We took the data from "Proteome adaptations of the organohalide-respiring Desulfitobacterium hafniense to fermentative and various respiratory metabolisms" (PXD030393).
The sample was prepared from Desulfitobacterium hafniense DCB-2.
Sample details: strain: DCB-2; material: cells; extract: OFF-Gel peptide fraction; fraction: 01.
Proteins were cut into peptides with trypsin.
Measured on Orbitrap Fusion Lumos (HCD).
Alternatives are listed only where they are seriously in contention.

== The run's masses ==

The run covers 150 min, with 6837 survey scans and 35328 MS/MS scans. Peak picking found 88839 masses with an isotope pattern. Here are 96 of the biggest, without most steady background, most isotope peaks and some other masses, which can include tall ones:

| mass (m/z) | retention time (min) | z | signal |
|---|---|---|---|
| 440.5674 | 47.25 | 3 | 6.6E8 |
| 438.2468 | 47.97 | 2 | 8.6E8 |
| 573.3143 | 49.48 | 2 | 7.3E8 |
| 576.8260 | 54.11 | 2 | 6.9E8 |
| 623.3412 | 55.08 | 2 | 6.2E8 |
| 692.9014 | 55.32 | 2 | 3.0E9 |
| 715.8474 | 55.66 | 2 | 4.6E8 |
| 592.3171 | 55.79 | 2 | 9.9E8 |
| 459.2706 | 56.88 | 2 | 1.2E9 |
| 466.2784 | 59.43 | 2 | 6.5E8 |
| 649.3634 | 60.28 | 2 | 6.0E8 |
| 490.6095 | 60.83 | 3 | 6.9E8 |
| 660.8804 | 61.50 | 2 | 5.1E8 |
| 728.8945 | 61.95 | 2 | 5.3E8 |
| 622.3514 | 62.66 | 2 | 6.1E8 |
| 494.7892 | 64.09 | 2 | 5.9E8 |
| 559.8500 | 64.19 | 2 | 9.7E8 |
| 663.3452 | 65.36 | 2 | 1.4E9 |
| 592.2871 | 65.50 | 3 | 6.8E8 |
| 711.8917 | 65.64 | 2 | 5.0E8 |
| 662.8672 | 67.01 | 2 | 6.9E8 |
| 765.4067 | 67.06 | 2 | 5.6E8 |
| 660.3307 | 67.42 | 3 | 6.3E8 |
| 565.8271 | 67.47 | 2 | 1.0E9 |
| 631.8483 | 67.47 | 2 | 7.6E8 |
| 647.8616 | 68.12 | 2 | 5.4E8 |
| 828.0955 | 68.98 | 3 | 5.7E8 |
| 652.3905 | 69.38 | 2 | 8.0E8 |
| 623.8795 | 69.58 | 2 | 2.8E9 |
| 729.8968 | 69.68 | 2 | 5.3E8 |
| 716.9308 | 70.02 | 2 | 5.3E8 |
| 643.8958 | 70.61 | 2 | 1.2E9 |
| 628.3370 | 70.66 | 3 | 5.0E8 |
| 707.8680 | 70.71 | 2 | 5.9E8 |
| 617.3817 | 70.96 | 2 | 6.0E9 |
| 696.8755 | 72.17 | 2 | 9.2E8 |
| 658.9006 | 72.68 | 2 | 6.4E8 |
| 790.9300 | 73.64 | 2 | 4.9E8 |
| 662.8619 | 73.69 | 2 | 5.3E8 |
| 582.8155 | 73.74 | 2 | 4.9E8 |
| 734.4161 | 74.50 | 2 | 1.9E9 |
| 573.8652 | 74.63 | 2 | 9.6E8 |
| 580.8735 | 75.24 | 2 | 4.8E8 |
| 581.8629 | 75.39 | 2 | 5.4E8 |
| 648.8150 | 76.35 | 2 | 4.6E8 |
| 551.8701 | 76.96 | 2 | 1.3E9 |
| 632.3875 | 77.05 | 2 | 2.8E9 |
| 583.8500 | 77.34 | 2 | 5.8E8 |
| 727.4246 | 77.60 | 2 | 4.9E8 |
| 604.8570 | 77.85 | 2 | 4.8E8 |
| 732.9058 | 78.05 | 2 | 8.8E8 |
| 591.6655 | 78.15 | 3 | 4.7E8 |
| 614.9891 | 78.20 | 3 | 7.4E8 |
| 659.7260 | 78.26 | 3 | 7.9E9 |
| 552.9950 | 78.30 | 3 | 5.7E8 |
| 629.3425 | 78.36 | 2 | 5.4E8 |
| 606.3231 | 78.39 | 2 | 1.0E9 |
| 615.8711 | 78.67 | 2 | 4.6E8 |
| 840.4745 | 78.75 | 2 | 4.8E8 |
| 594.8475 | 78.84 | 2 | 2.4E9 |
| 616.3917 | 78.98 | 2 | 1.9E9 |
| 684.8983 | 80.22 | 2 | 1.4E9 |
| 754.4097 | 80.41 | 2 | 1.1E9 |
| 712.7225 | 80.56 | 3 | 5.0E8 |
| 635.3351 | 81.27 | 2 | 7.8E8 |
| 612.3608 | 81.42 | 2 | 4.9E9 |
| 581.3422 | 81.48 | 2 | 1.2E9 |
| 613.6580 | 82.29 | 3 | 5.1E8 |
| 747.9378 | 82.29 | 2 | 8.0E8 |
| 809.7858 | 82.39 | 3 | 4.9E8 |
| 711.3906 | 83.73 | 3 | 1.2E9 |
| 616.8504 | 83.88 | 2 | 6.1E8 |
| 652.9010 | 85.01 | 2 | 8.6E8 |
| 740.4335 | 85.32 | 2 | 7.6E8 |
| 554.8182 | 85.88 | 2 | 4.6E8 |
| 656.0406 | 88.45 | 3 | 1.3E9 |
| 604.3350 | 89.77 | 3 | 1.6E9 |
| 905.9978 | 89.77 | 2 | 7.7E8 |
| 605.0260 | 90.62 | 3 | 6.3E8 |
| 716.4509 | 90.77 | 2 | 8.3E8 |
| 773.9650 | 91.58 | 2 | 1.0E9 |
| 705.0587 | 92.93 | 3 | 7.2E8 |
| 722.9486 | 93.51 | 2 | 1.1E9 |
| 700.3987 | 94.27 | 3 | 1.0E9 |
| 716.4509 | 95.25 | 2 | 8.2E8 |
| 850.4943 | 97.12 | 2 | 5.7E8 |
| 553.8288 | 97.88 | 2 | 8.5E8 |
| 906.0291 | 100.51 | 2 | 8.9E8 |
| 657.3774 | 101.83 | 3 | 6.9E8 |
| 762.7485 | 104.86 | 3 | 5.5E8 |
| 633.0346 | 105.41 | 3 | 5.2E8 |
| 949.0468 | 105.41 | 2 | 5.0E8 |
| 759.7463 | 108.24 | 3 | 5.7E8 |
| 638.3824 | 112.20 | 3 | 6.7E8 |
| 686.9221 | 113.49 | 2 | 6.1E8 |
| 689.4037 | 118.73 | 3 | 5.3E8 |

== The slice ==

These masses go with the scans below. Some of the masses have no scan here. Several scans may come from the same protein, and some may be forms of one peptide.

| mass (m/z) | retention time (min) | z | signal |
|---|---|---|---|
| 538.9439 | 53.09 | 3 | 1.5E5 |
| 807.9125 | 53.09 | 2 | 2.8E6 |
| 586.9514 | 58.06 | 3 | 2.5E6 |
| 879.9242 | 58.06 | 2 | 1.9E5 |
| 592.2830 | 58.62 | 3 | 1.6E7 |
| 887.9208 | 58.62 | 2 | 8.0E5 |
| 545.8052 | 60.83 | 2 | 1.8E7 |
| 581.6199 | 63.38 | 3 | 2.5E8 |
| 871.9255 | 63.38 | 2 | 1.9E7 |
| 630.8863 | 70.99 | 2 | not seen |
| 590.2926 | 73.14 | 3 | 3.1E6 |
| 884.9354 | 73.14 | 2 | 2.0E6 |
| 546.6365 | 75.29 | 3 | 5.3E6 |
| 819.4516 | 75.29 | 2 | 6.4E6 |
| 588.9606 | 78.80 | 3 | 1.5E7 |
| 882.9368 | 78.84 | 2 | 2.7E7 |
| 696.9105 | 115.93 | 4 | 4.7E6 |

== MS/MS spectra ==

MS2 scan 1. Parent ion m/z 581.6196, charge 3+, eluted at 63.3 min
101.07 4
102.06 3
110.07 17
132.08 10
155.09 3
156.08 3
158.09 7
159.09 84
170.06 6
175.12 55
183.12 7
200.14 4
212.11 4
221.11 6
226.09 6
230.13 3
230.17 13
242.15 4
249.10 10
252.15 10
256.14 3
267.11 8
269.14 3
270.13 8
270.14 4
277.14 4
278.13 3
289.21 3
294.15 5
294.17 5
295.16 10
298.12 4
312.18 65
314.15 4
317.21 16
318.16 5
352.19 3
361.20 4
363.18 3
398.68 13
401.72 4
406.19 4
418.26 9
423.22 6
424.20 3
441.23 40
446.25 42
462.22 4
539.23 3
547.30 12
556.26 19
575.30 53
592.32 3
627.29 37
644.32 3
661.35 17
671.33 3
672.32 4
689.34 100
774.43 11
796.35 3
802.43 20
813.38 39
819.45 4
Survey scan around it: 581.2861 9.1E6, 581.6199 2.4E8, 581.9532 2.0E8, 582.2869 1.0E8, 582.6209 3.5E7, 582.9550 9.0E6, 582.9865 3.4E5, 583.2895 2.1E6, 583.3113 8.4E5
Fragment assignments:
101.07	Imm-Q
102.06	Imm-E
110.07	Imm-H
158.09	y1-NH3
159.09	Imm-W
175.12	y1
212.11	y3-H2O 2+
230.17	tag ion
242.15	LQ internal
249.10	EH-H2O internal
267.11	EH internal
289.21	a1
294.17	y2-H2O
295.16	y2-NH3
312.18	y2
314.15	y5 2+
317.21	b1
398.68	y6-NH3 2+
418.26	a2
423.22	y3-H2O
424.20	y3-NH3
441.23	y3
446.25	b2
462.22	y7-H2O 2+
539.23	y4-NH3
547.30	a3
556.26	y4
575.30	b3
627.29	y5
661.35	a4
671.33	b4-H2O
672.32	b4-NH3
689.34	b4
774.43	a5
796.35	y6-NH3
802.43	b5
813.38	y6
ID: [+229.1629]-SEENLQWADEHR (99%)

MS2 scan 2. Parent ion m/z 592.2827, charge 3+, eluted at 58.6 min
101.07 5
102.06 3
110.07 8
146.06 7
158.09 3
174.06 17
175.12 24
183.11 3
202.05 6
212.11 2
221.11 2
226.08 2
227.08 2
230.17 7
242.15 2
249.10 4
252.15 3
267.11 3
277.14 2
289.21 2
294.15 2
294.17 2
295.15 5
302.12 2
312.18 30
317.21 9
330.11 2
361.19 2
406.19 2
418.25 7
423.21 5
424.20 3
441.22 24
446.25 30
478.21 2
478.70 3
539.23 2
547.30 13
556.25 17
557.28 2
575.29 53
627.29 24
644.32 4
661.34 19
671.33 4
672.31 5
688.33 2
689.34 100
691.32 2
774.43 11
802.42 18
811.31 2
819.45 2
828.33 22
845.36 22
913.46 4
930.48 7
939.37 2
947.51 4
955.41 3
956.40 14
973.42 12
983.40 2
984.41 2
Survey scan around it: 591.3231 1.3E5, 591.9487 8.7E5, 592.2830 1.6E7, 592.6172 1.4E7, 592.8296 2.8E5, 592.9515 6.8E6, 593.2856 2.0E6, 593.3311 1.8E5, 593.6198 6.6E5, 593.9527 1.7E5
Against scan 1, the neutral mass is about 31.99 Da heavier. Recurring here: scan 1's b3, b4, b5, y1, y2, y3, y4 and y5. Shifted by that mass: scan 1's y6 to 845.36.
Fragment assignments:
101.07	Imm-Q
102.06	Imm-E
110.07	Imm-H
158.09	y1-NH3
175.12	y1
212.11	y3-H2O 2+
230.17	tag ion
242.15	LQ internal
249.10	EH-H2O internal
267.11	EH internal
289.21	a1
294.17	y2-H2O
295.15	y2-NH3
312.18	y2
317.21	b1
418.25	a2
423.21	y3-H2O
424.20	y3-NH3
441.22	y3
446.25	b2
478.21	y7-H2O 2+
478.70	y7-NH3 2+
539.23	y4-NH3
547.30	a3
556.25	y4
557.28	b3-H2O
575.29	b3
627.29	y5
661.34	a4
671.33	b4-H2O
672.31	b4-NH3
689.34	b4
774.43	a5
802.42	b5
828.33	y6-NH3
845.36	y6
913.46	b6-NH3
930.48	b6
955.41	y7-H2O
956.40	y7-NH3
973.42	y7
ID: [+229.1629]-SEENLQW[+31.9898]ADEHR (90%)

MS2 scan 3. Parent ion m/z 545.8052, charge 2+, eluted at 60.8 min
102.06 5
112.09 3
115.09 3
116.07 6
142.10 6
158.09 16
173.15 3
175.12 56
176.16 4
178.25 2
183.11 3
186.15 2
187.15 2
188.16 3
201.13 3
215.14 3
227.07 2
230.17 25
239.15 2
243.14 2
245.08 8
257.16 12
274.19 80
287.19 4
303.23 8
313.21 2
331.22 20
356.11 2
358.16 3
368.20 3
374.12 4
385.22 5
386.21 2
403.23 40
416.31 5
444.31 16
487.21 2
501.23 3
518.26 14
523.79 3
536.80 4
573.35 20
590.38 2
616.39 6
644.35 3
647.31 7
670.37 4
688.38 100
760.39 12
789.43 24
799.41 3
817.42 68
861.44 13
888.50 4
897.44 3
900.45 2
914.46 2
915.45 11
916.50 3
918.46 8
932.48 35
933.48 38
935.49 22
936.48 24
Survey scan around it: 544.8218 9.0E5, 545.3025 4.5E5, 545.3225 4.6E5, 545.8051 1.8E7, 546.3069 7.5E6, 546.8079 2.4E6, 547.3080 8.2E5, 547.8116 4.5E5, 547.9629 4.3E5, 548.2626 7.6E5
Fragment assignments:
102.06	Imm-E
112.09	Imm-R-NH3
158.09	y1-NH3
175.12	y1
215.14	IE-CO internal
227.07	ED-H2O internal
230.17	tag ion
243.14	IE internal
245.08	ED internal
257.16	y2-NH3
274.19	y2
303.23	a1
331.22	b1
356.11	EDE-H2O internal
358.16	IED internal
374.12	EDE internal
385.22	y3-H2O
386.21	y3-NH3
403.23	y3
416.31	a2
444.31	b2
487.21	IEDE internal
501.23	y4-NH3
518.26	y4
536.80	parent-H2O 2+
573.35	b3
647.31	y5
670.37	b4-H2O
688.38	b4
760.39	y6
789.43	a5
799.41	b5-H2O
817.42	b5
888.50	a6
916.50	b6
ID: [+229.1629]-TIEDEVR (99%)

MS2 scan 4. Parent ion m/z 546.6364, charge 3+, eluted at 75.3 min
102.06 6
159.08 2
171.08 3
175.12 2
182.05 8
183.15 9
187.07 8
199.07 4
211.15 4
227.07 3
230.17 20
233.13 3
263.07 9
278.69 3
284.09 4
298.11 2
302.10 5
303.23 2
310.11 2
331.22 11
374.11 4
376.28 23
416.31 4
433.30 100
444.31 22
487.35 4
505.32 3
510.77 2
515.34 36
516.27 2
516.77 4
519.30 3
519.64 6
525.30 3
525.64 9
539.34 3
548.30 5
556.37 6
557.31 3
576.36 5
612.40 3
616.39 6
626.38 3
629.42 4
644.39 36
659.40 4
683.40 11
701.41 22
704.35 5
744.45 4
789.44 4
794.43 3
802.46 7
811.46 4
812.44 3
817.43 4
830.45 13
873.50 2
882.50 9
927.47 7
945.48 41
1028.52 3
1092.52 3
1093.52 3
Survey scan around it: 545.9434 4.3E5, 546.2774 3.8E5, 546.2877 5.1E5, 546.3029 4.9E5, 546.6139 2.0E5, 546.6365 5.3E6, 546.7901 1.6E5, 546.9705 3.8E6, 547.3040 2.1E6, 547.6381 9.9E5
Fragment assignments:
102.06	Imm-E
159.08	EG-CO internal
187.07	EG internal
230.17	tag ion
263.07	DM[+15.9949] internal
284.09	GED-H2O internal
302.10	GED internal
303.23	a1
331.22	b1
376.28	y1
416.31	a2
433.30	y2
444.31	b2
487.35	a3
515.34	b3
525.30	parent-CH4SO 3+
616.39	a4
626.38	b4-H2O
629.42	y4-CH4SO
644.39	b4
683.40	b5-H2O
701.41	b5
744.45	y5-CH4SO
802.46	a6
812.44	b6-H2O
830.45	b6
873.50	y6-CH4SO
927.47	b7-H2O
945.48	b7
1028.52	b8-CH4SO
1092.52	b8
1093.52	b8 isotope
ID: [+229.1629]-TLAEGEDM[+15.9949]LGK[+229.1629] (99%)

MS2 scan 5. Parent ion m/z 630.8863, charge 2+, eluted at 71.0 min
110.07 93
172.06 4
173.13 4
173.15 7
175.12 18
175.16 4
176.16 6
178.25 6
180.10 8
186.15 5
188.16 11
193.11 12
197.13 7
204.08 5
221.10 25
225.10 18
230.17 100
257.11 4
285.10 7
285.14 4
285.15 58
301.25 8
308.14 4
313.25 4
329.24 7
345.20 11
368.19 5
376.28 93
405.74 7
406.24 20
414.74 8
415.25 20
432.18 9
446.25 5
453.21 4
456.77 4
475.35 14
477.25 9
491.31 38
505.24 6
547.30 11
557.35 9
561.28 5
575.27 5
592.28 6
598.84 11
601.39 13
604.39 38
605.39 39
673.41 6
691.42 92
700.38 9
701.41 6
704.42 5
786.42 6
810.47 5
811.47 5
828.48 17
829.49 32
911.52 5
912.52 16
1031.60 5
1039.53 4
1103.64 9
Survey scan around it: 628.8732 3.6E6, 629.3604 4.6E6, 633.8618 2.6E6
Fragment assignments:
230.17	tag ion
301.25	a1
329.24	b1
376.28	y1
475.35	y2
557.35	b3
704.42	y5
786.42	b6
ID: [+229.1629]-VIDGGDVK[+229.1629] (45%)

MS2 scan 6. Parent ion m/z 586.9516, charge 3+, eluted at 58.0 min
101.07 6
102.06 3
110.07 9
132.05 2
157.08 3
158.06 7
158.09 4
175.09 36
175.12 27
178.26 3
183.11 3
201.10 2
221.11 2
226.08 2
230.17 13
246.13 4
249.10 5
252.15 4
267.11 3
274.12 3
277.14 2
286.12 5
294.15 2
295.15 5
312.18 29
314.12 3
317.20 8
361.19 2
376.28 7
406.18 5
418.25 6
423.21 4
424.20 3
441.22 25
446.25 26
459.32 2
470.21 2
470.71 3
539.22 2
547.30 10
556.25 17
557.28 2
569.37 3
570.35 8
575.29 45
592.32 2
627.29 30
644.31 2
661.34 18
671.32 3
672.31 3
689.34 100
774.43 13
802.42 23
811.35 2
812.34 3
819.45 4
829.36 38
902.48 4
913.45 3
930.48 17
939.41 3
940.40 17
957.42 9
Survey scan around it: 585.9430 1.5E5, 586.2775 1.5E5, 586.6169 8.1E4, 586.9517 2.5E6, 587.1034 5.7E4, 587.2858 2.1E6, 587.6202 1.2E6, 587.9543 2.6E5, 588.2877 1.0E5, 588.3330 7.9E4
Relative to scan 1, this peptide measures about 16.00 Da heavier. Recurring here: scan 1's b3, b4, b5, y1, y2, y3, y4 and y5. Moved by the same mass: scan 1's y6 to 829.36.
Fragment assignments:
101.07	Imm-Q
102.06	Imm-E
110.07	Imm-H
158.09	y1-NH3
175.12	y1
230.17	tag ion
246.13	W[+15.9949]A-CO internal
249.10	EH-H2O internal
267.11	EH internal
274.12	W[+15.9949]A internal
295.15	y2-NH3
312.18	y2
317.20	b1
406.18	y6-H2O 2+
418.25	a2
423.21	y3-H2O
424.20	y3-NH3
441.22	y3
446.25	b2
470.21	y7-H2O 2+
470.71	y7-NH3 2+
539.22	y4-NH3
547.30	a3
556.25	y4
557.28	b3-H2O
575.29	b3
627.29	y5
661.34	a4
671.32	b4-H2O
672.31	b4-NH3
689.34	b4
774.43	a5
802.42	b5
811.35	y6-H2O
812.34	y6-NH3
829.36	y6
902.48	a6
913.45	b6-NH3
930.48	b6
939.41	y7-H2O
940.40	y7-NH3
957.42	y7
ID: [+229.1629]-SEENLQW[+15.9949]ADEHR (90%)

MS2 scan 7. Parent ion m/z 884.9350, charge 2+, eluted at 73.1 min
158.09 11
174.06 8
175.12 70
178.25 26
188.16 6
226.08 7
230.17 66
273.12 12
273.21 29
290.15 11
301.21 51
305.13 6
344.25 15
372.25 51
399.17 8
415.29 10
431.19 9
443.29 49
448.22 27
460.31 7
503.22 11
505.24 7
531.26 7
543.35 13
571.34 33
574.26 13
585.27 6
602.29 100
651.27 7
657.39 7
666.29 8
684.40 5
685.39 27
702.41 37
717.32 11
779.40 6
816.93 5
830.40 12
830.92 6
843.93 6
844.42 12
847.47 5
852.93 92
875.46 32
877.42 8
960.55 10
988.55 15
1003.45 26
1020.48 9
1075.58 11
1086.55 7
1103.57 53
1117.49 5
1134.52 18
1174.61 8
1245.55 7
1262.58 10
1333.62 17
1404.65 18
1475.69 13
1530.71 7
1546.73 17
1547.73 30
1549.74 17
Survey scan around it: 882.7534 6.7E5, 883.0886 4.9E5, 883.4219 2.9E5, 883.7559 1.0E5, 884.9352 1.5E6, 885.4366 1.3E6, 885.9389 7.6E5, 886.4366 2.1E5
Fragment assignments:
158.09	y1-NH3
175.12	y1
230.17	tag ion
273.12	y2-NH3
273.21	a1
290.15	y2
301.21	b1
305.13	NW[+3.9949] internal
344.25	a2
372.25	b2
415.29	a3
431.19	y4-NH3
443.29	b3
448.22	y4
531.26	y5-CH4SO
543.35	a4
571.34	b4
602.29	y6-CH4SO
657.39	a5
666.29	y6
685.39	b5
717.32	y7-CH4SO
830.40	y8-CH4SO
847.47	a6
852.93	parent-CH4SO 2+
875.46	b6
960.55	a7
988.55	b7
1020.48	y9-CH4SO
1075.58	a8
1086.55	b8-NH3
1103.57	b8
1134.52	y10-CH4SO
1174.61	b9
1262.58	y11-CH4SO
1333.62	y12-CH4SO
1404.65	y13-CH4SO
ID: [+229.1629]-AAAQNW[+3.9949]LDAM[+15.9949]GTDR (90%)

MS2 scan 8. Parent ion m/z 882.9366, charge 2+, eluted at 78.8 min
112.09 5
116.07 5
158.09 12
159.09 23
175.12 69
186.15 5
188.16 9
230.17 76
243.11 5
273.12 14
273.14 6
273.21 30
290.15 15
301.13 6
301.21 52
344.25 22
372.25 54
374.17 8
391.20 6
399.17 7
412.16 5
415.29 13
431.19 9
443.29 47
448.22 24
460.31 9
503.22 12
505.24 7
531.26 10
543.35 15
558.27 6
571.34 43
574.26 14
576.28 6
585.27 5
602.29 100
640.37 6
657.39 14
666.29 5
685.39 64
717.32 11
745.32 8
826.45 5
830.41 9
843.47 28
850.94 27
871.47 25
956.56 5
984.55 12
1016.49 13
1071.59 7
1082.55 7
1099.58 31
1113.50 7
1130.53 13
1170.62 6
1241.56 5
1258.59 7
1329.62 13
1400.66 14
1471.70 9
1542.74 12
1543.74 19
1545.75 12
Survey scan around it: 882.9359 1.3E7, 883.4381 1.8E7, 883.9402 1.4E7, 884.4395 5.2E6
Against scan 7, this peptide measures about 4.00 Da lighter. Shared peaks include that scan's b2, b3, b4, b5, y1, y2, y4 and y6. Moved by the same mass: scan 7's b6 to 871.47, b7 to 984.55, b8 to 1099.58, b9 to 1170.62.
Fragment assignments:
112.09	Imm-R-NH3
158.09	y1-NH3
159.09	Imm-W
175.12	y1
230.17	tag ion
243.11	QN internal
273.12	y2-NH3
273.14	NW-CO internal
273.21	a1
290.15	y2
301.13	NW internal
301.21	b1
344.25	a2
372.25	b2
374.17	y3-NH3
391.20	y3
415.29	a3
431.19	y4-NH3
443.29	b3
448.22	y4
531.26	y5-CH4SO
543.35	a4
571.34	b4
602.29	y6-CH4SO
657.39	a5
666.29	y6
685.39	b5
717.32	y7-CH4SO
830.41	y8-CH4SO
843.47	a6
850.94	parent-CH4SO 2+
871.47	b6
956.56	a7
984.55	b7
1016.49	y9-CH4SO
1071.59	a8
1082.55	b8-NH3
1099.58	b8
1130.53	y10-CH4SO
1170.62	b9
1258.59	y11-CH4SO
1329.62	y12-CH4SO
1400.66	y13-CH4SO
ID: [+229.1629]-AAAQNWLDAM[+15.9949]GTDR (99%)

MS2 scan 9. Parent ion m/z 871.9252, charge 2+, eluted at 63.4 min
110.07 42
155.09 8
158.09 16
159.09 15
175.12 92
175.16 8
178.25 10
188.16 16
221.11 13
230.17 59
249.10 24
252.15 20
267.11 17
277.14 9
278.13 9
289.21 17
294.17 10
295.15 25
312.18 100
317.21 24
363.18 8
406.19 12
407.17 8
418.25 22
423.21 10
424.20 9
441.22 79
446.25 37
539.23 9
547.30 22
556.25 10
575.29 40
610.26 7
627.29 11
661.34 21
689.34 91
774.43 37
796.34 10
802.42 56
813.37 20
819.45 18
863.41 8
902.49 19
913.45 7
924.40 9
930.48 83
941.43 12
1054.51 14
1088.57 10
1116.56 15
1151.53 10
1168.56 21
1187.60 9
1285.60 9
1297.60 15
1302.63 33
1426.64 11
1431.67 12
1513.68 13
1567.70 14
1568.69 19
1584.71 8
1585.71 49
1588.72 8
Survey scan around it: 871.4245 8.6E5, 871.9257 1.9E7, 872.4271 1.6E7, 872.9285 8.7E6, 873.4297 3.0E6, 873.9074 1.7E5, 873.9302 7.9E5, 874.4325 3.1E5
Same neutral mass as scan 1, in a different charge state and at about the same time. The peaks in common include scan 1's b4, b5, y1, y2, y3, y4, y5 and y6.
Fragment assignments:
110.07	Imm-H
158.09	y1-NH3
159.09	Imm-W
175.12	y1
230.17	tag ion
249.10	EH-H2O internal
267.11	EH internal
289.21	a1
294.17	y2-H2O
295.15	y2-NH3
312.18	y2
317.21	b1
418.25	a2
423.21	y3-H2O
424.20	y3-NH3
441.22	y3
446.25	b2
539.23	y4-NH3
547.30	a3
556.25	y4
575.29	b3
610.26	y5-NH3
627.29	y5
661.34	a4
689.34	b4
774.43	a5
796.34	y6-NH3
802.42	b5
813.37	y6
863.41	parent-NH3 2+
902.49	a6
913.45	b6-NH3
924.40	y7-NH3
930.48	b6
941.43	y7
1054.51	y8
1088.57	a7
1116.56	b7
1151.53	y9-NH3
1168.56	y9
1187.60	b8
1285.60	b9-NH3
1297.60	y10
1302.63	b9
1426.64	y11
1431.67	b10
ID: [+229.1629]-SEENLQWADEHR (99%)

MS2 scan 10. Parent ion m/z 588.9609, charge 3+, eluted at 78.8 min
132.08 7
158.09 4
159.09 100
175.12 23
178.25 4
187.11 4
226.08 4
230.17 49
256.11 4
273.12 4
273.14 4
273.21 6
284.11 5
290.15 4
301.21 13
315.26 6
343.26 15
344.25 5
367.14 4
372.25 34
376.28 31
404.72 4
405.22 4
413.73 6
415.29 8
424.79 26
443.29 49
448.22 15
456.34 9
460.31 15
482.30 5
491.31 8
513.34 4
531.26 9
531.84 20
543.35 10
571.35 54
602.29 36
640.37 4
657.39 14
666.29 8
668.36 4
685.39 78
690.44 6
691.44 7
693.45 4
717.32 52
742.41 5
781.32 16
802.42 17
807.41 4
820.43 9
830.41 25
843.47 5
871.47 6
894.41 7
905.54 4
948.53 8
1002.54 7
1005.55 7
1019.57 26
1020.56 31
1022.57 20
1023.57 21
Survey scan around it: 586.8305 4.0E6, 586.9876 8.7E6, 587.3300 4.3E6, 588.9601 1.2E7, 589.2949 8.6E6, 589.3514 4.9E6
The same neutral mass as scan 8, at another charge and at about the same time. Shared peaks include scan 8's b3, b4, b5, b6, y1, y2, y4 and y6.
Fragment assignments:
158.09	y1-NH3
159.09	Imm-W
175.12	y1
230.17	tag ion
273.12	y2-NH3
273.21	a1
290.15	y2
301.21	b1
344.25	a2
372.25	b2
415.29	a3
443.29	b3
448.22	y4
531.26	y5-CH4SO
543.35	a4
571.35	b4
602.29	y6-CH4SO
657.39	a5
666.29	y6
668.36	b5-NH3
685.39	b5
717.32	y7-CH4SO
781.32	y7
830.41	y8-CH4SO
843.47	a6
871.47	b6
894.41	y8
ID: [+229.1629]-AAAQNWLDAM[+15.9949]GTDR (99%)

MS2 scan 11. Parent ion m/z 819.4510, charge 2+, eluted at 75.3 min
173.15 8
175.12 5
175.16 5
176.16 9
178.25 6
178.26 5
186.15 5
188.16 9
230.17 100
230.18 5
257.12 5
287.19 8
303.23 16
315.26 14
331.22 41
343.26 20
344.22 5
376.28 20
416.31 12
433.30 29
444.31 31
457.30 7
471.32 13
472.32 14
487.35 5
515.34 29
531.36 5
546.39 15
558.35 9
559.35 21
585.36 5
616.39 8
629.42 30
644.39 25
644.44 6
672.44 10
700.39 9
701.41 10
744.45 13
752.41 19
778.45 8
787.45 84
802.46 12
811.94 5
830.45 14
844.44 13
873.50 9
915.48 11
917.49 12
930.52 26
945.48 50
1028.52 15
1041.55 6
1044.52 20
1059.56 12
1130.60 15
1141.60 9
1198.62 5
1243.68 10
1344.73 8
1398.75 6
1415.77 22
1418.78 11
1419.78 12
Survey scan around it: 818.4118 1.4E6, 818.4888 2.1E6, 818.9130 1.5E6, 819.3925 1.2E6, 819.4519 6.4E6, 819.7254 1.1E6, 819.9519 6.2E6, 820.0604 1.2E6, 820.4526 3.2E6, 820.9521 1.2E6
Same neutral mass as scan 4, in a different charge state and at about the same time. Recurring here: scan 4's b2, b3, b4, b5, b6, b7, y1 and y2.
Fragment assignments:
230.17	tag ion
303.23	a1
331.22	b1
376.28	y1
416.31	a2
433.30	y2
444.31	b2
487.35	a3
515.34	b3
546.39	y3
616.39	a4
629.42	y4-CH4SO
644.39	b4
701.41	b5
744.45	y5-CH4SO
787.45	parent-CH4SO 2+
802.46	a6
830.45	b6
873.50	y6-CH4SO
917.49	a7
930.52	y7-CH4SO
945.48	b7
1028.52	b8-CH4SO
1059.56	y8-CH4SO
1130.60	y9-CH4SO
1141.60	b9-CH4SO
1198.62	b10-CH4SO
1243.68	y10-CH4SO
ID: [+229.1629]-TLAEGEDM[+15.9949]LGK[+229.1629] (99%)

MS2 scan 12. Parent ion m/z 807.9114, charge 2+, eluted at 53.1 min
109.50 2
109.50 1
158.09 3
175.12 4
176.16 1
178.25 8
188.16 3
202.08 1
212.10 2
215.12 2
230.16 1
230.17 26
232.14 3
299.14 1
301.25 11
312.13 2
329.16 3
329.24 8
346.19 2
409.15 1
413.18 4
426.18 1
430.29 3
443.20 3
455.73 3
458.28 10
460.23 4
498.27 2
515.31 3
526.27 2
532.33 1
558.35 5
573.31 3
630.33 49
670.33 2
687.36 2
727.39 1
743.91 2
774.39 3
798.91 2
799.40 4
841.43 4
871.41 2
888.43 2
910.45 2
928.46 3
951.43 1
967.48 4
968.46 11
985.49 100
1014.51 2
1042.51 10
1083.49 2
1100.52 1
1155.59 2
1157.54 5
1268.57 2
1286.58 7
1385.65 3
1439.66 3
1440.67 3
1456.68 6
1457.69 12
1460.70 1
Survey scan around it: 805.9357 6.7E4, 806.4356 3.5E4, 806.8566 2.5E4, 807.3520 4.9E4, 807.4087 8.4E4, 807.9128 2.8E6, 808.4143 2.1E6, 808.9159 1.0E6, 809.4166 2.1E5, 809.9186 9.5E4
Fragment assignments:
158.09	y1-NH3
175.12	y1
202.08	NS internal
212.10	PN internal
215.12	y2-NH3
230.17	tag ion
232.14	y2
299.14	PNS internal
301.25	a1
329.16	y3-NH3
329.24	b1
346.19	y3
413.18	PNSN internal
430.29	a2
443.20	y4-NH3
458.28	b2
460.23	y4
515.31	b3
526.27	PNSNI internal
573.31	y5
630.33	b4
670.33	y6-NH3
687.36	y6
727.39	b5
774.39	y7
798.91	parent-H2O 2+
799.40	parent-NH3 2+
841.43	b6
871.41	y8-NH3
888.43	y8
910.45	b7-H2O
928.46	b7
967.48	y9-H2O
968.46	y9-NH3
985.49	y9
1014.51	a8
1042.51	b8
1083.49	y10-NH3
1100.52	y10
1155.59	b9
1157.54	y11
1268.57	y12-H2O
1286.58	y12
ID: [+229.1629]-VEGDPNSNINNGR (99%)

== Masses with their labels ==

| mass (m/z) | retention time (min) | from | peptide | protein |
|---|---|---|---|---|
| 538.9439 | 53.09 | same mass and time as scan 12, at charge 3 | [+229.1629]-VEGDPNSNINNGR | Molydopterin dinucleotide-binding region (B8FQQ5) |
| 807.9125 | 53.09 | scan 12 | [+229.1629]-VEGDPNSNINNGR | Molydopterin dinucleotide-binding region (B8FQQ5) |
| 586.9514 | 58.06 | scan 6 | [+229.1629]-SEENLQW[+15.9949]ADEHR | Rubrerythrin (B8FWS0) |
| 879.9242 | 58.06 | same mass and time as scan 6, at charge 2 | [+229.1629]-SEENLQW[+15.9949]ADEHR | Rubrerythrin (B8FWS0) |
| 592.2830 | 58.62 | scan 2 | [+229.1629]-SEENLQW[+31.9898]ADEHR | Rubrerythrin (B8FWS0) |
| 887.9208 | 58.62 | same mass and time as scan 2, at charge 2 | [+229.1629]-SEENLQW[+31.9898]ADEHR | Rubrerythrin (B8FWS0) |
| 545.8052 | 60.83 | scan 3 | [+229.1629]-TIEDEVR | Transcriptional regulator, TetR family (B8FWM5) |
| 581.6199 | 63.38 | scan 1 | [+229.1629]-SEENLQWADEHR | Rubrerythrin (B8FWS0) |
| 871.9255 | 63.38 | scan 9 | [+229.1629]-SEENLQWADEHR | Rubrerythrin (B8FWS0) |
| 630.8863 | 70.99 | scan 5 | [+229.1629]-VIDGGDVK[+229.1629] (only a guess) | Molydopterin dinucleotide-binding region (B8FQQ5), if the peptide is right |
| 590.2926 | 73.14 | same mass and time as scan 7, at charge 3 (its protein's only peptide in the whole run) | [+229.1629]-AAAQNW[+3.9949]LDAM[+15.9949]GTDR | Molecular chaperone Hsp90 (B8FTE7) (rests on one peptide) |
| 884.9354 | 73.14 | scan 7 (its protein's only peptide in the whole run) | [+229.1629]-AAAQNW[+3.9949]LDAM[+15.9949]GTDR | Molecular chaperone Hsp90 (B8FTE7) (rests on one peptide) |
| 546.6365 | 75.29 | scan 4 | [+229.1629]-TLAEGEDM[+15.9949]LGK[+229.1629] | Transcriptional regulator, TetR family (B8FWM5) |
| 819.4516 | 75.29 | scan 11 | [+229.1629]-TLAEGEDM[+15.9949]LGK[+229.1629] | Transcriptional regulator, TetR family (B8FWM5) |
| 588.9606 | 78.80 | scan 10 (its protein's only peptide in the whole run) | [+229.1629]-AAAQNWLDAM[+15.9949]GTDR | Molecular chaperone Hsp90 (B8FTE7) (rests on one peptide) |
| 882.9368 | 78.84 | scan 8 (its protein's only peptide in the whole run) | [+229.1629]-AAAQNWLDAM[+15.9949]GTDR | Molecular chaperone Hsp90 (B8FTE7) (rests on one peptide) |
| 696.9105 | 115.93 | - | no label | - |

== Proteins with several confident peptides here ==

- Scans 3, 4 and 11: 2 peptides of Transcriptional regulator, TetR family (Dhaf_4522, B8FWM5). These scans cover residues 71-81 and 127-133 of its 191 residues.